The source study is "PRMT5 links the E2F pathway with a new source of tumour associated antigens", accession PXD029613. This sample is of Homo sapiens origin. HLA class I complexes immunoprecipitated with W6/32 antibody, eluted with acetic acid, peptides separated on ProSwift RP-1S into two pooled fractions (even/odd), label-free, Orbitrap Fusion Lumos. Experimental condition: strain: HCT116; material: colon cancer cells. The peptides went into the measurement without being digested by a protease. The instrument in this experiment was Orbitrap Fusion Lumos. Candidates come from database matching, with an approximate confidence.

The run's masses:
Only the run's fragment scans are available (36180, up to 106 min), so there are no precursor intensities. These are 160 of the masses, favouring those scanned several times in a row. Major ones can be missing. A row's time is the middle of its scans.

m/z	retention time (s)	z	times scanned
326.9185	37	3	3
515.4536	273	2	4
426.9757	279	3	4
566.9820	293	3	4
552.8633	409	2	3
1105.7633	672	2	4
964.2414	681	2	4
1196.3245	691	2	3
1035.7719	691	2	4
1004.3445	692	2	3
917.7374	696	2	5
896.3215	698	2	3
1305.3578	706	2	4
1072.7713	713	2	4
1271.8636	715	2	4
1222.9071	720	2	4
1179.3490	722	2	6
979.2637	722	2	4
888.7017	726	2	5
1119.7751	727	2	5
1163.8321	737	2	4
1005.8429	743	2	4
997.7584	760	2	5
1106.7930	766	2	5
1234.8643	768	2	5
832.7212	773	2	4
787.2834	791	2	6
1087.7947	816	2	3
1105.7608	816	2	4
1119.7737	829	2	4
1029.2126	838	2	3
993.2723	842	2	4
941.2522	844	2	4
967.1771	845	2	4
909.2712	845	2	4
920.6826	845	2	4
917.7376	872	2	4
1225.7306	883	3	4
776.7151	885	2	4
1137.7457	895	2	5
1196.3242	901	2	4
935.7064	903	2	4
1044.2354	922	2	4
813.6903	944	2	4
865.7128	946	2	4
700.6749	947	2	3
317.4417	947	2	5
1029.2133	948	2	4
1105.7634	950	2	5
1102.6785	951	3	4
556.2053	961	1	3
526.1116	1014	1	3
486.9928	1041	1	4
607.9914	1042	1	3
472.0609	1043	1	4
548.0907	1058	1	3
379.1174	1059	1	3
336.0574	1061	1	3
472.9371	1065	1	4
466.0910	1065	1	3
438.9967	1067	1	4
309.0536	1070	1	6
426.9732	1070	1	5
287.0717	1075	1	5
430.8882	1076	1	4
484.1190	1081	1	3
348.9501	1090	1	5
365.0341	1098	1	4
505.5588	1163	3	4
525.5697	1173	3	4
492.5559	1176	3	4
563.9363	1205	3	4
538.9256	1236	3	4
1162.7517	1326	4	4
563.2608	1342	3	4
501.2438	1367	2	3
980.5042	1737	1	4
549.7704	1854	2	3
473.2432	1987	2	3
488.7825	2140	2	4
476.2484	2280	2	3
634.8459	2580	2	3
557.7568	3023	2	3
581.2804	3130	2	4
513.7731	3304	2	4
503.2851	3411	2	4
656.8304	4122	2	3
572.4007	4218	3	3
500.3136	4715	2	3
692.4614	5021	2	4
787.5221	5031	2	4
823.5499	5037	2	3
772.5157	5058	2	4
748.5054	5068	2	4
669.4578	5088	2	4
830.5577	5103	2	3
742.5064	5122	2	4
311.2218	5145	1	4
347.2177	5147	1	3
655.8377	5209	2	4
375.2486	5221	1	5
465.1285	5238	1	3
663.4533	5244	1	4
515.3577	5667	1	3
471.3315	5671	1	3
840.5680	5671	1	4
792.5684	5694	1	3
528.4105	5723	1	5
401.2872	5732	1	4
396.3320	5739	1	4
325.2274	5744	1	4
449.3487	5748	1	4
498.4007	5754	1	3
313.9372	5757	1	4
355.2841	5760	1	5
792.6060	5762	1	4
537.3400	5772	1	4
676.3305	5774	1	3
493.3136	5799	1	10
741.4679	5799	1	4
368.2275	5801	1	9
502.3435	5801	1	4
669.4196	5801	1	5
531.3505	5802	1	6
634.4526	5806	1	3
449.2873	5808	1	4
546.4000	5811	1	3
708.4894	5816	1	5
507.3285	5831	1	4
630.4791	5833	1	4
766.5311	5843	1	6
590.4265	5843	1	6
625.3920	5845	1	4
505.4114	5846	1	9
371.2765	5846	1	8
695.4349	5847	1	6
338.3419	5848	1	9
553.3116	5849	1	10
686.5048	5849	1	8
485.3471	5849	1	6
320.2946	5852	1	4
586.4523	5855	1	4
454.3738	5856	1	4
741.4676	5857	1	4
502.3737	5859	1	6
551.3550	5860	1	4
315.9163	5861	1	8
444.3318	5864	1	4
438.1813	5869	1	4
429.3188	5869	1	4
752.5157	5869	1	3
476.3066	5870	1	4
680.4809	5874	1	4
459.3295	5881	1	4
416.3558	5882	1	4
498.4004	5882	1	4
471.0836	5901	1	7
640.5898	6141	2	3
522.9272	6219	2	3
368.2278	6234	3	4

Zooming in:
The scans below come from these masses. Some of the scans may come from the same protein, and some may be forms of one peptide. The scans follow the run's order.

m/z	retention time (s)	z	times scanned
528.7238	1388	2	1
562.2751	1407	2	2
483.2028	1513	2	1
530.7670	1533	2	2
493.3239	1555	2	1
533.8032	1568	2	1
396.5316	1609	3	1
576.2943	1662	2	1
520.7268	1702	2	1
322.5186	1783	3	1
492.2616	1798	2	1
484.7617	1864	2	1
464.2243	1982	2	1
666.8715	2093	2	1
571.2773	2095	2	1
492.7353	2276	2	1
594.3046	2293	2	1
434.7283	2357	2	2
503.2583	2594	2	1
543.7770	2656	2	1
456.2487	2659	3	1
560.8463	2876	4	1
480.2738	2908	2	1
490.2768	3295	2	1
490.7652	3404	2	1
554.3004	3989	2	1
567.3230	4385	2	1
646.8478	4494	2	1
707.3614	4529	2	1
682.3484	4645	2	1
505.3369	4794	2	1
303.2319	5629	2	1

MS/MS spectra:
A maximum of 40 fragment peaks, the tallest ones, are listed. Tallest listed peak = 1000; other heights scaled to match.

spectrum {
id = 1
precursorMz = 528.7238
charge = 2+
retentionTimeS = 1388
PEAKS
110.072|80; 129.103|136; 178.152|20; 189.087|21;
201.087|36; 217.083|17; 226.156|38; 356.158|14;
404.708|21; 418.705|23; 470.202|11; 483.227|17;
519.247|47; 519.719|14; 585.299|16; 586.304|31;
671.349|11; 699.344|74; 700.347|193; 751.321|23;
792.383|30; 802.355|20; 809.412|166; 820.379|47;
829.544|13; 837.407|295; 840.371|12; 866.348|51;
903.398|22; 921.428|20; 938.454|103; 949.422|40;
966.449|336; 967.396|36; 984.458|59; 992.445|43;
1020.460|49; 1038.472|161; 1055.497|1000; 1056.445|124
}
Assignments:
110.072: imm H
189.087: a2
217.083: b2
519.719: parent-H2O^2
751.321: b6
802.355: b7-CH4SO
840.371: y7
866.348: b7
903.398: b8-CH4SO
967.396: b8
1056.445: parent
Ranking:
  SEM[+15.9949]HLHDTA (prob. 0.90)
Protein: Choline/ethanolaminephosphotransferase 1 (CEPT1, Q9Y6K0)
Likely co-fragmented peptide: REIGENHEA [z=2] - y3 356.158, y4 470.202, b5 585.299, b6 699.344

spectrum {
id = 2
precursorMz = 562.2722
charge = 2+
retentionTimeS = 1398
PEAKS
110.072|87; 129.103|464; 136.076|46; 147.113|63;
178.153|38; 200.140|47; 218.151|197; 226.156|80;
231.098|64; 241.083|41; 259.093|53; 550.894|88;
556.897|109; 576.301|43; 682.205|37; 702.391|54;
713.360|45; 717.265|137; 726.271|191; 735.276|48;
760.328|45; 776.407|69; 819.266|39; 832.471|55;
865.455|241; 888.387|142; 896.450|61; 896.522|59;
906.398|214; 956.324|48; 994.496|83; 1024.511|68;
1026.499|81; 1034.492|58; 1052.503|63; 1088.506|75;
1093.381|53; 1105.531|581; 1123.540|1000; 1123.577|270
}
Assignments:
136.076: imm Y
200.140: y2-H2O
218.151: y2
231.098: a2
241.083: b2-H2O
259.093: b2
702.391: y6
760.328: b6-H2O
865.455: y7
888.387: b7-H2O
906.398: b7
994.496: y8
1034.492: b8
1123.540: parent
Ranking:
  EEYERAQKA (prob. 0.99)
Protein: Nucleoprotein TPR (TPR, P12270)

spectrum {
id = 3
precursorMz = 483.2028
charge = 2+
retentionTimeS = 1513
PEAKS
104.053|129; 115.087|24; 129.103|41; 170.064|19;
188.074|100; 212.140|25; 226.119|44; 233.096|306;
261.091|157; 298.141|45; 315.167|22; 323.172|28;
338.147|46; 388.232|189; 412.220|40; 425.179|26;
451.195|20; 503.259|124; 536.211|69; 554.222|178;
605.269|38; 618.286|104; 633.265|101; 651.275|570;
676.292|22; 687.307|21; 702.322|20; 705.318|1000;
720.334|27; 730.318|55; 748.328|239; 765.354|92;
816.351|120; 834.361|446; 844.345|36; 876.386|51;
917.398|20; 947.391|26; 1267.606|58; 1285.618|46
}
Assignments:
104.053: imm M
233.096: a2
261.091: b2
388.232: y4
503.259: y5
618.286: y6
687.307: y7-H2O
705.318: y7
816.351: y8-H2O
834.361: y8
Ranking:
  MESDDARAA (prob. 0.99)
Protein: Protein phosphatase 1 regulatory subunit 14B (PPP1R14B, Q96C90)
Likely co-fragmented peptide: AEHSEPPQA [z=2] - y3 315.167, b3 338.147, y4 412.220, b4 425.179, b5 554.222, b6 651.275, b7 748.328, y7 765.354, b8 876.386

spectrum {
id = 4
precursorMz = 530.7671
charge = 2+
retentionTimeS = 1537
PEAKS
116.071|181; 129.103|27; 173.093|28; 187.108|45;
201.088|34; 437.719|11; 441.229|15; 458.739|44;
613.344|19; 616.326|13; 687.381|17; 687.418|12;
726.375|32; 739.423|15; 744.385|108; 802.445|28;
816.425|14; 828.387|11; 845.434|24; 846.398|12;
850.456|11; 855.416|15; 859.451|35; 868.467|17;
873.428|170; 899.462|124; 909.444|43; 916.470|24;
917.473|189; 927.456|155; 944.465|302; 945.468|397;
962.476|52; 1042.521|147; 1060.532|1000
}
Assignments:
116.071: y1
687.418: y6
802.445: y7
828.387: b7-H2O
846.398: b7
917.473: a8
927.456: b8-H2O
945.468: b8
1060.532: parent
Ranking:
  EEDKRTSVP (prob. 0.99)
Protein: Helicase ARIP4 (RAD54L2, Q9Y4B4)

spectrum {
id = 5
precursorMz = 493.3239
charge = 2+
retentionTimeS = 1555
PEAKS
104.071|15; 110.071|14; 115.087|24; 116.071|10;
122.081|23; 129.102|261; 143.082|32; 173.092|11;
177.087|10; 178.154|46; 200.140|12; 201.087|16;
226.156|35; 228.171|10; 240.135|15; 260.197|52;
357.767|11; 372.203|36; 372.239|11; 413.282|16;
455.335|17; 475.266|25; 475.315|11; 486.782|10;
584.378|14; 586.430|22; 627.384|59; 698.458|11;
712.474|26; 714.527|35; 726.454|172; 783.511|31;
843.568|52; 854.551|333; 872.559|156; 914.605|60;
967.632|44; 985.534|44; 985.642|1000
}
Assignments:
115.087: a2
143.082: b2
260.197: y2
357.767: y6^2
413.282: y7-H2O^2
455.335: int(KKVV)
586.430: y5
627.384: b6
698.458: a7
714.527: y6
726.454: b7
843.568: y7
854.551: b8
914.605: y8
985.642: parent
Ranking:
  AAEKKVVKI (prob. 0.99)
Protein: SAP domain-containing ribonucleoprotein (SARNP, P82979)

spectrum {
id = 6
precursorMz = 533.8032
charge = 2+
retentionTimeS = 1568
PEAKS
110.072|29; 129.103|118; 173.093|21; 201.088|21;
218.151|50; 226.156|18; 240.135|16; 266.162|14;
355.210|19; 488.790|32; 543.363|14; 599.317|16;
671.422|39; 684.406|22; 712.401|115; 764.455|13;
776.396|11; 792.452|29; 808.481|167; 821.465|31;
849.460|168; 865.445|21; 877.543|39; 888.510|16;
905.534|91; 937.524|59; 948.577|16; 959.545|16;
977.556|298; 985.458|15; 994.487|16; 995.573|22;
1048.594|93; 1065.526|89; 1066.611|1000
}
Assignments:
110.072: imm H
218.151: y2
355.210: y3
599.317: b5
684.406: a6
712.401: b6
821.465: a7
849.460: b7
959.545: b8-H2O
977.556: b8
Ranking:
  REAEILHKA (prob. 0.50)
  QKVAGDLHKA (prob. 0.50)
Protein: Receptor-interacting serine/threonine-protein kinase 2 (RIPK2, O43353), if the peptide is right

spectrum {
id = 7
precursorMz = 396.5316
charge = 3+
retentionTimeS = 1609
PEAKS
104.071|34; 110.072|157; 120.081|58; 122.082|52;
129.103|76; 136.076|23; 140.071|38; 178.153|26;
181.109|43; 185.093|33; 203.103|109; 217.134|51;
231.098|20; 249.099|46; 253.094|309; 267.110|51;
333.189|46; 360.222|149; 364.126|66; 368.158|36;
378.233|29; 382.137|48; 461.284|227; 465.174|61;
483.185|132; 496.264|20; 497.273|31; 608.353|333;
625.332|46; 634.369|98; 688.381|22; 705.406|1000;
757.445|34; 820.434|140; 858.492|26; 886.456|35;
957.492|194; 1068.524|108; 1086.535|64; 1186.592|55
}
Assignments:
110.072: imm H
120.081: imm F
203.103: a2
231.098: b2
249.099: int(EH-H2O)
253.094: int(HD)
267.110: int(EH)
333.189: y3
364.126: int(EHD-H2O)
368.158: b3
382.137: int(EHD)
461.284: y4
465.174: b4-H2O
483.185: b4
608.353: y5
688.381: y6-NH3
705.406: y6
820.434: y7
957.492: y8
1068.524: y9-H2O
1086.535: y9
Ranking:
  TEHDPFKRSA (prob. 0.99)
Protein: RUN domain-containing protein 1 (RUNDC1, Q96C34)

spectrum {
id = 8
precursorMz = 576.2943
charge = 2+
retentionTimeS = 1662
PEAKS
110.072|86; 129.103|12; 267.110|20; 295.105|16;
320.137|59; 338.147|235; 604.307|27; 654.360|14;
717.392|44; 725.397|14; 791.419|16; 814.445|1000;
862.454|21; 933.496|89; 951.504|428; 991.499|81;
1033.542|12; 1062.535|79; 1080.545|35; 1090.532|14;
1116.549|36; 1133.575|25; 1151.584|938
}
Assignments:
110.072: imm H
267.110: int(EH)
320.137: b3-H2O
338.147: b3
604.307: y6
654.360: int(PLSRAE)
717.392: y7
791.419: b7
814.445: y8
862.454: b8
933.496: y9-H2O
951.504: y9
991.499: b9
1062.535: b10
1080.545: y10
1151.584: parent
Ranking:
  AEHPLSRAEAA (prob. 0.99)
Protein: Nucleolar pre-ribosomal-associated protein 1 (URB1, O60287)

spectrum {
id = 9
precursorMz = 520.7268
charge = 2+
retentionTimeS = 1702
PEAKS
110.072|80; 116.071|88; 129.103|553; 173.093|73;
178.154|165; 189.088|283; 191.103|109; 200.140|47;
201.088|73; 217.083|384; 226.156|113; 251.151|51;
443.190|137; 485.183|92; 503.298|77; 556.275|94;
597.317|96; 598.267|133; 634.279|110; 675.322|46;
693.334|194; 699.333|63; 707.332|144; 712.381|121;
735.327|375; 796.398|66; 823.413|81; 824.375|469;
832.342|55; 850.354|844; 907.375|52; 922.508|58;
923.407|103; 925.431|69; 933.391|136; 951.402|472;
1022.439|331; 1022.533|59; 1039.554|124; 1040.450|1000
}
Against scan 1, the neutral mass is about 15.99 Da lighter. Shared peaks include scan 1's b2. Shifted by that mass: scan 1's b6 to 735.327, b7 to 850.354, b8 to 951.402, y7 to 824.375.
Assignments:
110.072: imm H
173.093: y2-H2O
189.088: a2
191.103: y2
217.083: b2
251.151: int(HL)
443.190: y4
485.183: b4
556.275: y5
598.267: b5
675.322: y6-H2O
693.334: y6
707.332: a6
735.327: b6
824.375: y7
832.342: b7-H2O
850.354: b7
923.407: a8
933.391: b8-H2O
951.402: b8
1040.450: parent
Ranking:
  SEMHLHDTA (prob. 0.99)
Protein: Choline/ethanolaminephosphotransferase 1 (CEPT1, Q9Y6K0)

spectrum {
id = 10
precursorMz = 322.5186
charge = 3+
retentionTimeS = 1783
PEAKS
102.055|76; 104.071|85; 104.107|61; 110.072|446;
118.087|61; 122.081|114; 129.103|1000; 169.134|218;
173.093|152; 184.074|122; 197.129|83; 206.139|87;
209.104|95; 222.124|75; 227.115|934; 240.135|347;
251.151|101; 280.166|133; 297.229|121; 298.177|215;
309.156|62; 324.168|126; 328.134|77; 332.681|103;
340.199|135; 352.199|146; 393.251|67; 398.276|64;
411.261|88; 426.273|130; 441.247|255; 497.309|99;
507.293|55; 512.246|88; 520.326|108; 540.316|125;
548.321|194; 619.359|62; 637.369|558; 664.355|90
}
Assignments:
102.055: imm E
110.072: imm H
173.093: a2
209.104: y2-H2O
227.115: y2
280.166: int(PVT-H2O)
298.177: int(PVT)
340.199: y3
352.199: int(TIH)
411.261: int(PVTI)
426.273: int(KPVT)
441.247: y4
507.293: b5-H2O
540.316: y5
548.321: int(PVTIH)
619.359: y6-H2O
637.369: y6
Ranking:
  AEKPVTIHA (prob. 0.99)
Protein: Insulin-like growth factor 2 mRNA-binding protein 2 (IGF2BP2, Q9Y6M1)

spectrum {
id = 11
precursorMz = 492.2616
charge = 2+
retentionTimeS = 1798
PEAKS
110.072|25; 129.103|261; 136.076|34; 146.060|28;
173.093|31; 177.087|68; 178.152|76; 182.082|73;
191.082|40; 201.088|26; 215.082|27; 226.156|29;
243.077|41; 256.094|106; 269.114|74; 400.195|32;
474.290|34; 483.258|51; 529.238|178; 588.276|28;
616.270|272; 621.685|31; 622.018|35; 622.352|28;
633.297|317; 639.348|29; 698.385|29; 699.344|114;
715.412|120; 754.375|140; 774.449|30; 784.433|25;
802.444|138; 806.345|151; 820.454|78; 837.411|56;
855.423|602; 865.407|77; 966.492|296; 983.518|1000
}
Assignments:
136.076: imm Y
182.082: y1
269.114: y2
483.258: parent-H2O^2
698.385: b6-NH3
715.412: b6
754.375: y6
774.449: a7
784.433: b7-H2O
802.444: b7
837.411: y7-H2O
855.423: y7
983.518: parent
Ranking:
  KTRLESSY (prob. 0.85)
  KLRMWSY (prob. 0.10)
Protein: Deuterosome assembly protein 1 (DEUP1, Q05D60)

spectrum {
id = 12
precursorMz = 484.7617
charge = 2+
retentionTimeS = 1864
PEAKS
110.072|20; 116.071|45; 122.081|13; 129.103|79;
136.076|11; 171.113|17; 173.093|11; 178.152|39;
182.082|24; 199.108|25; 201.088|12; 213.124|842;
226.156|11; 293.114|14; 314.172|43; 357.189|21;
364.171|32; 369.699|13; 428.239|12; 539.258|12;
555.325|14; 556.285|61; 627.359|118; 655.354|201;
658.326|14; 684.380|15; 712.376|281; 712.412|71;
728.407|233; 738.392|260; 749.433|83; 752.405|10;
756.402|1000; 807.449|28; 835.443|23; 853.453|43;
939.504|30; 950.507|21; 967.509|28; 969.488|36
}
Assignments:
116.071: y1
171.113: int(AV)
173.093: a2
199.108: int(TP)
201.088: b2
213.124: y2
314.172: y3
357.189: b3
369.699: b7-H2O^2
539.258: b5-NH3
556.285: b5
627.359: a6
655.354: b6
728.407: a7
738.392: b7-H2O
756.402: b7
835.443: b8-H2O
853.453: b8
Ranking:
  AERQAVTPP (prob. 0.99)
Protein: Phosphoacetylglucosamine mutase (PGM3, O95394)

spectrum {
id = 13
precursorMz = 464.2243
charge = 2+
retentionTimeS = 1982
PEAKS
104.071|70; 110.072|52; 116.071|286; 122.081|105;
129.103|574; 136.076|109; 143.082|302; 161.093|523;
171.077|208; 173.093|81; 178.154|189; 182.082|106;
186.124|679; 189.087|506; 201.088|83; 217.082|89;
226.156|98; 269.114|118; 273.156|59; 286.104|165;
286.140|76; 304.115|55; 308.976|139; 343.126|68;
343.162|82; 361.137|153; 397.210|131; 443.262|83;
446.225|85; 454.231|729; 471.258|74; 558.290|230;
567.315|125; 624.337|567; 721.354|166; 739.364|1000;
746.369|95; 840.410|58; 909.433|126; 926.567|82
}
Assignments:
136.076: imm Y
161.093: a2
171.077: b2-H2O
182.082: y1
186.124: int(GK)
189.087: b2
217.082: int(TD)
269.114: y2
273.156: int(GKS)
286.104: b3-H2O
286.140: int(DGI)
304.115: b3
343.126: b4-H2O
343.162: int(DGIG)
361.137: b4
397.210: y3
454.231: y4
567.315: y5
624.337: y6
721.354: y7-H2O
739.364: y7
746.369: b8
840.410: y8
Ranking:
  STDGIGKSY (prob. 0.99)
Protein: Very-long-chain 3-oxoacyl-CoA reductase (HSD17B12, Q53GQ0)

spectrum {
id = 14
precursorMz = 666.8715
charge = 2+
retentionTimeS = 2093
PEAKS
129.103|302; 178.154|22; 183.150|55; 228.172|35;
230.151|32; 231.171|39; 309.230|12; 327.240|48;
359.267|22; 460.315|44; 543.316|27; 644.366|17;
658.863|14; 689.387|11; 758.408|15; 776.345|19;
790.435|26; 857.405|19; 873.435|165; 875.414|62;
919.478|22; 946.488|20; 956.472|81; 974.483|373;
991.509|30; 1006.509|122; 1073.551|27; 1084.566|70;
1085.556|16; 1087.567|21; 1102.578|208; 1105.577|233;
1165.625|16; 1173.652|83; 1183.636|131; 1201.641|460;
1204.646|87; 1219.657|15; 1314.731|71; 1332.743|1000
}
Assignments:
228.172: b2
230.151: int(TK)
231.171: y2
309.230: b3-H2O
327.240: b3
359.267: y3
460.315: y4
543.316: b5
644.366: b6
689.387: y6
758.408: b7
790.435: y7
873.435: b8
919.478: y8
946.488: a9
956.472: b9-H2O
974.483: b9
1006.509: y9
1084.566: b10-H2O
1085.556: b10-NH3
1087.567: y10-H2O
1102.578: b10
1105.577: y10
1173.652: a11
1183.636: b11-H2O
1201.641: b11
1204.646: y11
1332.743: parent
Ranking:
  KVVSETNDTKVL (prob. 0.99)
Protein: Keratin, type I cytoskeletal 18 (KRT18, P05783) (or a close relative)

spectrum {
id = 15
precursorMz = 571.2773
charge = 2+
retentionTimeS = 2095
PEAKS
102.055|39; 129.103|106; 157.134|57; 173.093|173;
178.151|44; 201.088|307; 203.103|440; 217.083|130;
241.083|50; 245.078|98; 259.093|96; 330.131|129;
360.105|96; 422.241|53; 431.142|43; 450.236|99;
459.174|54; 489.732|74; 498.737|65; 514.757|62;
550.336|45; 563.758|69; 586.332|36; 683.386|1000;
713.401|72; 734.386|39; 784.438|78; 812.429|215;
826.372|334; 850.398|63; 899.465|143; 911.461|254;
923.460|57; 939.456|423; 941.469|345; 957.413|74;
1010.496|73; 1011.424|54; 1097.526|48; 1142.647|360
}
Assignments:
102.055: imm E
173.093: a2
201.088: b2
203.103: y2
241.083: int(EE-H2O)
259.093: int(EE)
330.131: b3
459.174: b4
586.332: y5
683.386: y6
812.429: y7
826.372: b7
911.461: a8
923.460: y8-H2O
939.456: b8
941.469: y8
Ranking:
  AEEEPNRIPS (prob. 0.99)
Protein: Mediator of DNA damage checkpoint protein 1 (MDC1, Q14676)
Likely co-fragmented peptide: DEDAYKKQF [z=2] - b2 245.078, b3 360.105, y3 422.241, b4 431.142, y4 550.336, y5 713.401, y6 784.438, b7 850.398, y7 899.465

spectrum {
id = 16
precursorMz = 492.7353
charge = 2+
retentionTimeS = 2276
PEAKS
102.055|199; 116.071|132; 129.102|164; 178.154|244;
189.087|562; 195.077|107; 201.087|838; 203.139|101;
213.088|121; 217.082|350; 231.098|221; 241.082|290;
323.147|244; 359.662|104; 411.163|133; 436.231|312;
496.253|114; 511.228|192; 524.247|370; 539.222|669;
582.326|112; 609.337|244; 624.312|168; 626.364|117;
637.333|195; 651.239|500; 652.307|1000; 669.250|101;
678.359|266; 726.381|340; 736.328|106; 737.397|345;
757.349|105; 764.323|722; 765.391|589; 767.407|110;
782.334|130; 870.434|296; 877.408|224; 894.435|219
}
Assignments:
102.055: a1
203.139: y2
231.098: a2
241.082: b2-H2O
411.163: int(SGEH)
582.326: y5
651.239: b6-H2O
669.250: b6
726.381: y7
764.323: b7-H2O
782.334: b7
877.408: b8-H2O
Ranking:
  EESGEHIIA (prob. 0.99)
Protein: Elongation factor 2 (EEF2, P13639)
Likely co-fragmented peptide: SENAHIIEA [z=2] - b2 217.082, b5 539.222, b6 652.307, b7 765.391, y7 767.407, b8 894.435

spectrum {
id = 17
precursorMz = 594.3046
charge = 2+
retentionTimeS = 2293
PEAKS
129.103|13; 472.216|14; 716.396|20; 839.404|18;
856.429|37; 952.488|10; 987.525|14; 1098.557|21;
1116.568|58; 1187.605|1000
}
Assignments:
472.216: b4
716.396: y6
839.404: b7-NH3
856.429: b7
952.488: b8-NH3
987.525: y8
1098.557: b9
1116.568: y9
1187.605: parent
Ranking:
  AERDLRDIEA (prob. 0.98)
Protein: Protein strawberry notch homolog 2 (SBNO2, Q9Y2G9)

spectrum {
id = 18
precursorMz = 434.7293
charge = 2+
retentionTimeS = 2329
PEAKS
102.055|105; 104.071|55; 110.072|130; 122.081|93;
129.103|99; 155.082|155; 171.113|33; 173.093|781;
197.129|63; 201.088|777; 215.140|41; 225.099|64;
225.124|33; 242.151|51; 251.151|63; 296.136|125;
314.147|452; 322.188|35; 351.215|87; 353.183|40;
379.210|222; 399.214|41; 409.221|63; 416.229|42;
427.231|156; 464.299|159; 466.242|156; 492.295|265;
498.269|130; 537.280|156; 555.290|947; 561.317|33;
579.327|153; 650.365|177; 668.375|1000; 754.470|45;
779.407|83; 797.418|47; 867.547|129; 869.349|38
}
Assignments:
102.055: imm E
110.072: imm H
171.113: int(LG)
173.093: a2
201.088: b2
225.099: int(HS)
242.151: int(LGA)
251.151: int(LH)
296.136: y3-H2O
314.147: y3
322.188: int(ALH)
353.183: b4-H2O
379.210: int(GALH)
399.214: y8^2
409.221: y4-H2O
427.231: y4
498.269: y5
537.280: y6-H2O
555.290: y6
650.365: y7-H2O
668.375: y7
779.407: b8
797.418: y8
Ranking:
  AELGALHSA (prob. 0.99)
Protein: Interferon gamma receptor 2 (IFNGR2, P38484)

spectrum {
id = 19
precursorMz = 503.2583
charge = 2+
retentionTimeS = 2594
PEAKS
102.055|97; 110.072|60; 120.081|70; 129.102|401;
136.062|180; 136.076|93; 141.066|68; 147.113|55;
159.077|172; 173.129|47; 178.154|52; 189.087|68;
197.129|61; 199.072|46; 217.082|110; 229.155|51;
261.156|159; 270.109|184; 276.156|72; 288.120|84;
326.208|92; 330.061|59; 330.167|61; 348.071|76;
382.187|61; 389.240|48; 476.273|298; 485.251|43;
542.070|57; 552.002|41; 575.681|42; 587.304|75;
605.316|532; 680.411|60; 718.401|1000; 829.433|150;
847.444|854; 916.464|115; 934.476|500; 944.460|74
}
Assignments:
102.055: imm E
129.102: y1-H2O
141.066: b2-H2O
147.113: y1
159.077: b2
189.087: int(SE-CO)
199.072: int(SE-H2O)
217.082: int(SE)
270.109: b3-H2O
276.156: y2
288.120: b3
330.167: int(SEL)
389.240: y3
476.273: y4
587.304: y5-H2O
605.316: y5
718.401: y6
829.433: y7-H2O
847.444: y7
916.464: y8-H2O
934.476: y8
Ranking:
  ASELESLEK (prob. 0.99)
Protein: Kinetochore protein NDC80 homolog (NDC80, O14777)

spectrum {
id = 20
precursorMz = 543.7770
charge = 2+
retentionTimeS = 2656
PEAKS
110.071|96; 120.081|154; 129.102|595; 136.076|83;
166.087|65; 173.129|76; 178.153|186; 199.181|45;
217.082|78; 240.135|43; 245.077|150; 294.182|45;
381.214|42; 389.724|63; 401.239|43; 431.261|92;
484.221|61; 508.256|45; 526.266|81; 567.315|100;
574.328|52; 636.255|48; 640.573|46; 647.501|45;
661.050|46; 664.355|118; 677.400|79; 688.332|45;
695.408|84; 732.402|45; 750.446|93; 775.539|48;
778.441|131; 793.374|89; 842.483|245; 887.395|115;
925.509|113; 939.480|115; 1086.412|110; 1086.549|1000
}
Assignments:
120.081: imm F
166.087: y1
217.082: a2
245.077: b2
294.182: y2
381.214: y3
567.315: y5
677.400: y6-H2O
688.332: b6-H2O
695.408: y6
793.374: b7
842.483: y7
1086.549: parent
Ranking:
  DEFKSVSKF (prob. 0.99)
Protein: UTP--glucose-1-phosphate uridylyltransferase (UGP2, Q16851)

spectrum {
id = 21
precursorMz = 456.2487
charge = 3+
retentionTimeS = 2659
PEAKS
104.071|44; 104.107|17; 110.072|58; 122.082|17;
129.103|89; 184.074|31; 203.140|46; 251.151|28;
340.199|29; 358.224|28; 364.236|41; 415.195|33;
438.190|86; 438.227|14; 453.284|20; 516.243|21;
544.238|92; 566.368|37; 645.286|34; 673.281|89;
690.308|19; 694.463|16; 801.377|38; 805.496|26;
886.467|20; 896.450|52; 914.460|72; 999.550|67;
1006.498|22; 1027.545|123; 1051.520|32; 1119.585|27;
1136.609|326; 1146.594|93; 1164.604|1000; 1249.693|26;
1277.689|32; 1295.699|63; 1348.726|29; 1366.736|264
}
Assignments:
110.072: imm H
203.140: y2
251.151: int(LH)
340.199: y3
364.236: int(LLH)
415.195: b3
453.284: y4
516.243: a4
544.238: b4
566.368: y5
645.286: a5
673.281: b5
694.463: y6
801.377: b6
805.496: y7-H2O
886.467: a7
896.450: b7-H2O
914.460: b7
999.550: a8
1027.545: b8
1136.609: a9
1146.594: b9-H2O
1164.604: b9
1249.693: a10
1277.689: b10
1366.736: parent
Ranking:
  REEEEKLLHLA (prob. 0.99)
Protein: Cell division cycle 5-like protein (CDC5L, Q99459)

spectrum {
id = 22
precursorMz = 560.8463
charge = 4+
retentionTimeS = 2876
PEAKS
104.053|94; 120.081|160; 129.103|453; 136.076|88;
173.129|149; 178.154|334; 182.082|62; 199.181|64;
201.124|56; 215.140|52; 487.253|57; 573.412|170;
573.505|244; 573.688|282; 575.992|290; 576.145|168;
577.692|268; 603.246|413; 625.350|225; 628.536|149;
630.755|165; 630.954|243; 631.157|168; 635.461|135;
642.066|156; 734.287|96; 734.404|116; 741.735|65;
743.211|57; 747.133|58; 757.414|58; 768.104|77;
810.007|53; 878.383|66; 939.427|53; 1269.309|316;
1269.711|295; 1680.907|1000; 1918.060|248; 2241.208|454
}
Assignments: nothing assigned
Ranking: not identified

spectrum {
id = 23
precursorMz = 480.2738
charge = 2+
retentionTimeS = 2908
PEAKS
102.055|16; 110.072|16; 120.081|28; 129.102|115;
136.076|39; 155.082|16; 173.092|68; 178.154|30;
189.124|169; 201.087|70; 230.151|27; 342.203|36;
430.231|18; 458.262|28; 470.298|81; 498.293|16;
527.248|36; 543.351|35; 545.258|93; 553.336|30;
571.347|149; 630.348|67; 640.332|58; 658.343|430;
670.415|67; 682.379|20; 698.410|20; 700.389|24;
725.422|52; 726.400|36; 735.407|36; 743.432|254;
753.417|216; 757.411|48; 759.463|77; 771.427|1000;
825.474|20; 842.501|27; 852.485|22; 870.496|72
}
Assignments:
102.055: imm E
173.092: a2
189.124: y2
201.087: b2
230.151: int(TK)
342.203: int(DLL)
430.231: b4
458.262: int(TKDL)
470.298: int(KDLL)
527.248: b5-H2O
545.258: b5
630.348: a6
640.332: b6-H2O
658.343: b6
743.432: a7
753.417: b7-H2O
759.463: y7
771.427: b7
842.501: a8
852.485: b8-H2O
870.496: b8
Ranking:
  AETKDLLVA (prob. 0.99)
Protein: Protein ELYS (AHCTF1, Q8WYP5)

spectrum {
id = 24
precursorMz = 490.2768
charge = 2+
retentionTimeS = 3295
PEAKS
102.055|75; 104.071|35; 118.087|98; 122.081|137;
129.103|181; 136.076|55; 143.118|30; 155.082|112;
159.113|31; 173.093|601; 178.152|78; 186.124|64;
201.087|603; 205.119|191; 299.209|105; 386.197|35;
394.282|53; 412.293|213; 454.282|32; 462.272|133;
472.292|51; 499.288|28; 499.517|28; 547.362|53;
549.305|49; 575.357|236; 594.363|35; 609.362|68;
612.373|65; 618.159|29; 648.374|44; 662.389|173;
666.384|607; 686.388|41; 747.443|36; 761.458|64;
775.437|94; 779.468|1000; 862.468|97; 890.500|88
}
Assignments:
102.055: imm E
118.087: y1
136.076: imm Y
173.093: a2
186.124: int(GK)
201.087: b2
205.119: y2
299.209: int(LGK)
412.293: int(LGKL)
462.272: int(GKLY)
499.288: b5
594.363: b6-H2O
609.362: y5
612.373: b6
648.374: y6-H2O
666.384: y6
747.443: a7
761.458: y7-H2O
775.437: b7
779.468: y7
862.468: b8
890.500: y8-H2O
Ranking:
  AELGKLYSV (prob. 0.99)
Protein: Ubiquitin carboxyl-terminal hydrolase 9X (USP9X, Q93008) (or a close relative)

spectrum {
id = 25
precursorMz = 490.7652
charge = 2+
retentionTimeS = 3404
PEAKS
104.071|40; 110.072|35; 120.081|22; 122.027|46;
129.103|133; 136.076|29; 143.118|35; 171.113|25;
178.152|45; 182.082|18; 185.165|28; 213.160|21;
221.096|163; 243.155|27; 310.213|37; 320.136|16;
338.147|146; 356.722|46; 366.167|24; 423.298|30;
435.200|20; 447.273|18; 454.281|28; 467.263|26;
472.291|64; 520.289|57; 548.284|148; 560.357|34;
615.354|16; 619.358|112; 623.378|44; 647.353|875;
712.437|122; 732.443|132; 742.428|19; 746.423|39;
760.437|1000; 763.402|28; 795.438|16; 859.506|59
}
Assignments:
110.072: imm H
122.027: y1
185.165: int(IV-CO)
213.160: int(IV)
221.096: y2
310.213: int(PIV)
320.136: b3-H2O
338.147: b3
423.298: int(PIVI)
435.200: b4
447.273: int(HPIV)
520.289: a5
548.284: b5
619.358: a6
647.353: b6
732.443: a7
742.428: b7-H2O
760.437: b7
859.506: b8
Ranking:
  AEHPIVIVC (prob. 0.99)
Protein: Probable ATP-dependent RNA helicase DHX37 (DHX37, Q8IY37)

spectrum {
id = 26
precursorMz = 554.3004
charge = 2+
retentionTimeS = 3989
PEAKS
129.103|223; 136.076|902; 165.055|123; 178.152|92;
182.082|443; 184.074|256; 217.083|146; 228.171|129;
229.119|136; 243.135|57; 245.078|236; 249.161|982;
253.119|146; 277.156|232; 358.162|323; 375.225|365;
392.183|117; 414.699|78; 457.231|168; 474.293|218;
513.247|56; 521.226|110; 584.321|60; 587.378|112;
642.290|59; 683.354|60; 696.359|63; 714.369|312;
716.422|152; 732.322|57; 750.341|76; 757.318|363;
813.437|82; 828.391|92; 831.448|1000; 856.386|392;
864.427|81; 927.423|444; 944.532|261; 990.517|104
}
Assignments:
136.076: imm Y
217.083: int(DE-CO)
228.171: int(VK)
229.119: y2-H2O
243.135: int(EI)
245.078: int(DE)
249.161: a2
277.156: b2
358.162: int(LDE)
375.225: y3
392.183: b3
457.231: int(DEIV)
474.293: y4
521.226: b4
587.378: y5
716.422: y6
813.437: y7-H2O
831.448: y7
944.532: y8
990.517: b8
Ranking:
  YLDEIVKEV (prob. 0.99)
Protein: Nucleoprotein TPR (TPR, P12270)

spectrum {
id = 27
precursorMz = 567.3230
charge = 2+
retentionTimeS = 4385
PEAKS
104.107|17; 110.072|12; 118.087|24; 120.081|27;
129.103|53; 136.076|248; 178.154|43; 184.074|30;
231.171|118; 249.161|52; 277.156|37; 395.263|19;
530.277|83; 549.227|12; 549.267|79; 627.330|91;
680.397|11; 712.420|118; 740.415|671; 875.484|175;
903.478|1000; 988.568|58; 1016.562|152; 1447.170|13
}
Assignments:
118.087: y1
136.076: imm Y
231.171: y2
249.161: int(IY-CO)
277.156: int(IY)
530.277: b4
627.330: b5
712.420: a6
740.415: b6
875.484: a7
903.478: b7
988.568: a8
1016.562: b8
Ranking:
  RLMEPIYLV (prob. 0.99)
Protein: Elongation factor 2 (EEF2, P13639)

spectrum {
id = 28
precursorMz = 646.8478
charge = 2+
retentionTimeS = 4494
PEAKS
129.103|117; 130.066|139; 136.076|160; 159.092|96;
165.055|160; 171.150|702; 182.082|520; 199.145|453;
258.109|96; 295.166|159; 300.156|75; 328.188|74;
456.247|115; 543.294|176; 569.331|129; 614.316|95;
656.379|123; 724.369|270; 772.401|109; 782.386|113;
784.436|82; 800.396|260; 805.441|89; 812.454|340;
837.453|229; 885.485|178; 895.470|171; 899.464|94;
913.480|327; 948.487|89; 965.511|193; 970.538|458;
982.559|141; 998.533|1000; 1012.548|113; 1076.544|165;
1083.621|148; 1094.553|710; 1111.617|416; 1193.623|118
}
Assignments:
136.076: imm Y
159.092: imm W
171.150: a2
182.082: y1
199.145: b2
258.109: int(EQ)
295.166: y2
328.188: b3
456.247: b4
543.294: int(LKDW)
569.331: b5
724.369: y5
812.454: b7
837.453: y6
948.487: y7-NH3
965.511: y7
970.538: a8
998.533: b8
1076.544: y8-H2O
1083.621: a9
1094.553: y8
1111.617: b9
1193.623: y9
Ranking:
  VVEQLKDWLY (prob. 0.99)
Protein: Mitotic spindle assembly checkpoint protein MAD2A (MAD2L1, Q13257)

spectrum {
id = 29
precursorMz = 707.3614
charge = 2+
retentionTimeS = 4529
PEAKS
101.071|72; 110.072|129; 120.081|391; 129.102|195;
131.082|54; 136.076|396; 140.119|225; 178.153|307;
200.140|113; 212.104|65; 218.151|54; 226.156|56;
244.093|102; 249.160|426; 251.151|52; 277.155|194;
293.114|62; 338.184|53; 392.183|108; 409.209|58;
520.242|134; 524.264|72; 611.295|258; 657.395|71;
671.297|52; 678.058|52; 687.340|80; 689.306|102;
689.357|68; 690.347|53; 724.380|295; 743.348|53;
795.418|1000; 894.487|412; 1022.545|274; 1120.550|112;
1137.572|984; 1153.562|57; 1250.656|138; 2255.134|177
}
Assignments:
101.071: imm Q
136.076: imm Y
244.093: int(DQ)
249.160: a2
277.155: b2
338.184: y2
392.183: b3
520.242: b4
524.264: y3
611.295: y4
690.347: b6
724.380: y5
795.418: y6
894.487: y7
1022.545: y8
1120.550: y9-NH3
1137.572: y9
1250.656: y10
Ranking:
  YLDQVALSWRY (prob. 0.99)
Protein: Collagen alpha-2(VI) chain (COL6A2, P12110)

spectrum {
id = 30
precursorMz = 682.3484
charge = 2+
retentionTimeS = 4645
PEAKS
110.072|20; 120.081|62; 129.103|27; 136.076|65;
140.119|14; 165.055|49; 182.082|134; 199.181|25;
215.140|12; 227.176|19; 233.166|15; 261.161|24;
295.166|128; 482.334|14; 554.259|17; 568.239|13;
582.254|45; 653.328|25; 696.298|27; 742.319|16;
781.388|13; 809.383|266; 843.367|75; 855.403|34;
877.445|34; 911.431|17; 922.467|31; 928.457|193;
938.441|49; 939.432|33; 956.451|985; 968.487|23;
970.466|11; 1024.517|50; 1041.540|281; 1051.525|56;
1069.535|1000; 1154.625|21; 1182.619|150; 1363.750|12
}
Assignments:
110.072: imm H
120.081: imm F
136.076: imm Y
182.082: y1
199.181: int(LI-CO)
215.140: b2
227.176: int(LI)
233.166: int(FL-CO)
261.161: int(FL)
295.166: y2
554.259: a5
582.254: b5
781.388: a7
809.383: b7
928.457: a8
938.441: b8-H2O
939.432: b8-NH3
956.451: b8
1041.540: a9
1051.525: b9-H2O
1069.535: b9
1154.625: a10
1182.619: b10
Ranking:
  LTDDHVQFLIY (prob. 0.98)
Protein: Mitogen-activated protein kinase 14 (MAPK14, Q16539)

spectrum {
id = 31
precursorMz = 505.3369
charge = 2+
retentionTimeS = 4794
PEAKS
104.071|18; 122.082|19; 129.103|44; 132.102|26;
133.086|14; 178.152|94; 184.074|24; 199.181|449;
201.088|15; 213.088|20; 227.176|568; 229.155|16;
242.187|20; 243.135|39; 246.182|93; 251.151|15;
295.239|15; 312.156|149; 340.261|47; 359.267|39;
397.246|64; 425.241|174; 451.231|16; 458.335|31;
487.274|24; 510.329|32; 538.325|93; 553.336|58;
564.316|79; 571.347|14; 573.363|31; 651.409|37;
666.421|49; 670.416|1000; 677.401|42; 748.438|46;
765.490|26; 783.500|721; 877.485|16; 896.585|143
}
Assignments:
199.181: a2
213.088: int(PD)
227.176: b2
229.155: y2-NH3
242.187: int(IK)
246.182: y2
312.156: int(PDV)
340.261: b3
359.267: y3
425.241: int(LPDV)
458.335: y4
553.336: int(PDVIK)
573.363: y5
651.409: b6
670.416: y6
765.490: y7-H2O
783.500: y7
896.585: y8
Ranking:
  LLLPDVIKV (prob. 0.99)
Protein: TBC1 domain family member 9 (TBC1D9, Q6ZT07)

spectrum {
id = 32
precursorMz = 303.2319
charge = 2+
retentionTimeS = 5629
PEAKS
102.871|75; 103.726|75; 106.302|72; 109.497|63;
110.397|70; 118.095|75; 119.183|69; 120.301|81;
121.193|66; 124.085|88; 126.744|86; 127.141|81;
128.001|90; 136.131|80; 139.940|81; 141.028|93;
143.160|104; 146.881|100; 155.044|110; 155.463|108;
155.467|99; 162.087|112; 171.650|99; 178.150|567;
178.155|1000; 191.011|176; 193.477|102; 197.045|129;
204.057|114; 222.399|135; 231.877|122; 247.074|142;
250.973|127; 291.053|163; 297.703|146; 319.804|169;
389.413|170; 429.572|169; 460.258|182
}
Assignments: nothing assigned
Ranking: unidentified

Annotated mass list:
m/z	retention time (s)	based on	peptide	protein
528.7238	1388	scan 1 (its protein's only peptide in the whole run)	SEM[+15.9949]HLHDTA	CEPT1 (rests on one peptide)
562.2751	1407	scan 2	EEYERAQKA	TPR
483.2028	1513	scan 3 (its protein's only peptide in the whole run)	MESDDARAA	PPP1R14B (rests on one peptide)
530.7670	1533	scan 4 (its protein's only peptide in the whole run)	EEDKRTSVP	RAD54L2 (rests on one peptide)
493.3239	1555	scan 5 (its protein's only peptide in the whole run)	AAEKKVVKI	SARNP (rests on one peptide)
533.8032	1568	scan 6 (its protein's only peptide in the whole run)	REAEILHKA (only a guess)	RIPK2, if the peptide is right (rests on one peptide)
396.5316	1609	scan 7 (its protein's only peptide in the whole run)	TEHDPFKRSA	RUNDC1 (rests on one peptide)
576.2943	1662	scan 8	AEHPLSRAEAA	URB1
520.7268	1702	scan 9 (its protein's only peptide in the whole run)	SEMHLHDTA	CEPT1 (rests on one peptide)
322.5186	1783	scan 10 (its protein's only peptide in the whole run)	AEKPVTIHA	IGF2BP2 (rests on one peptide)
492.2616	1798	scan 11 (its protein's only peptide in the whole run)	KTRLESSY	DEUP1 (rests on one peptide)
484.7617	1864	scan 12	AERQAVTPP	PGM3
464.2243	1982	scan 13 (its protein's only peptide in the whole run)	STDGIGKSY	HSD17B12 (rests on one peptide)
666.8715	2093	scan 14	KVVSETNDTKVL	KRT18 (or a close relative)
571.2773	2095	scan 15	AEEEPNRIPS	MDC1
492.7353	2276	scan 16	EESGEHIIA	EEF2
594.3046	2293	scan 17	AERDLRDIEA	SBNO2
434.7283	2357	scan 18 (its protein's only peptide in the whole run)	AELGALHSA	IFNGR2 (rests on one peptide)
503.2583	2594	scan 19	ASELESLEK	NDC80
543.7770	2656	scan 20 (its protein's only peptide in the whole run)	DEFKSVSKF	UGP2 (rests on one peptide)
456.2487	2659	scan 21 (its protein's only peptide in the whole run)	REEEEKLLHLA	CDC5L (rests on one peptide)
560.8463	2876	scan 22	unassigned	-
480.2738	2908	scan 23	AETKDLLVA	AHCTF1
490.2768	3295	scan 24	AELGKLYSV	USP9X (or a close relative)
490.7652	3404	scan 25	AEHPIVIVC	DHX37
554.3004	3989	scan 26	YLDEIVKEV	TPR
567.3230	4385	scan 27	RLMEPIYLV	EEF2
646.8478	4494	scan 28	VVEQLKDWLY	MAD2L1
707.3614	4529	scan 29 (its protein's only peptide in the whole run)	YLDQVALSWRY	COL6A2 (rests on one peptide)
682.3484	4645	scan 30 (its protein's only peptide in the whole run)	LTDDHVQFLIY	MAPK14 (rests on one peptide)
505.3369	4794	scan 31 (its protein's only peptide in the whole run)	LLLPDVIKV	TBC1D9 (rests on one peptide)
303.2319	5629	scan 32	unassigned	-

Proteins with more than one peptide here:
- Scans 2 and 26: 2 peptides of Nucleoprotein TPR (TPR, P12270). These scans cover residues 422-430 and 442-450 of its 2363 residues.
- Scans 16 and 27: 2 peptides of Elongation factor 2 (EEF2, P13639). These scans cover residues 539-547 and 739-747 of its 858 residues.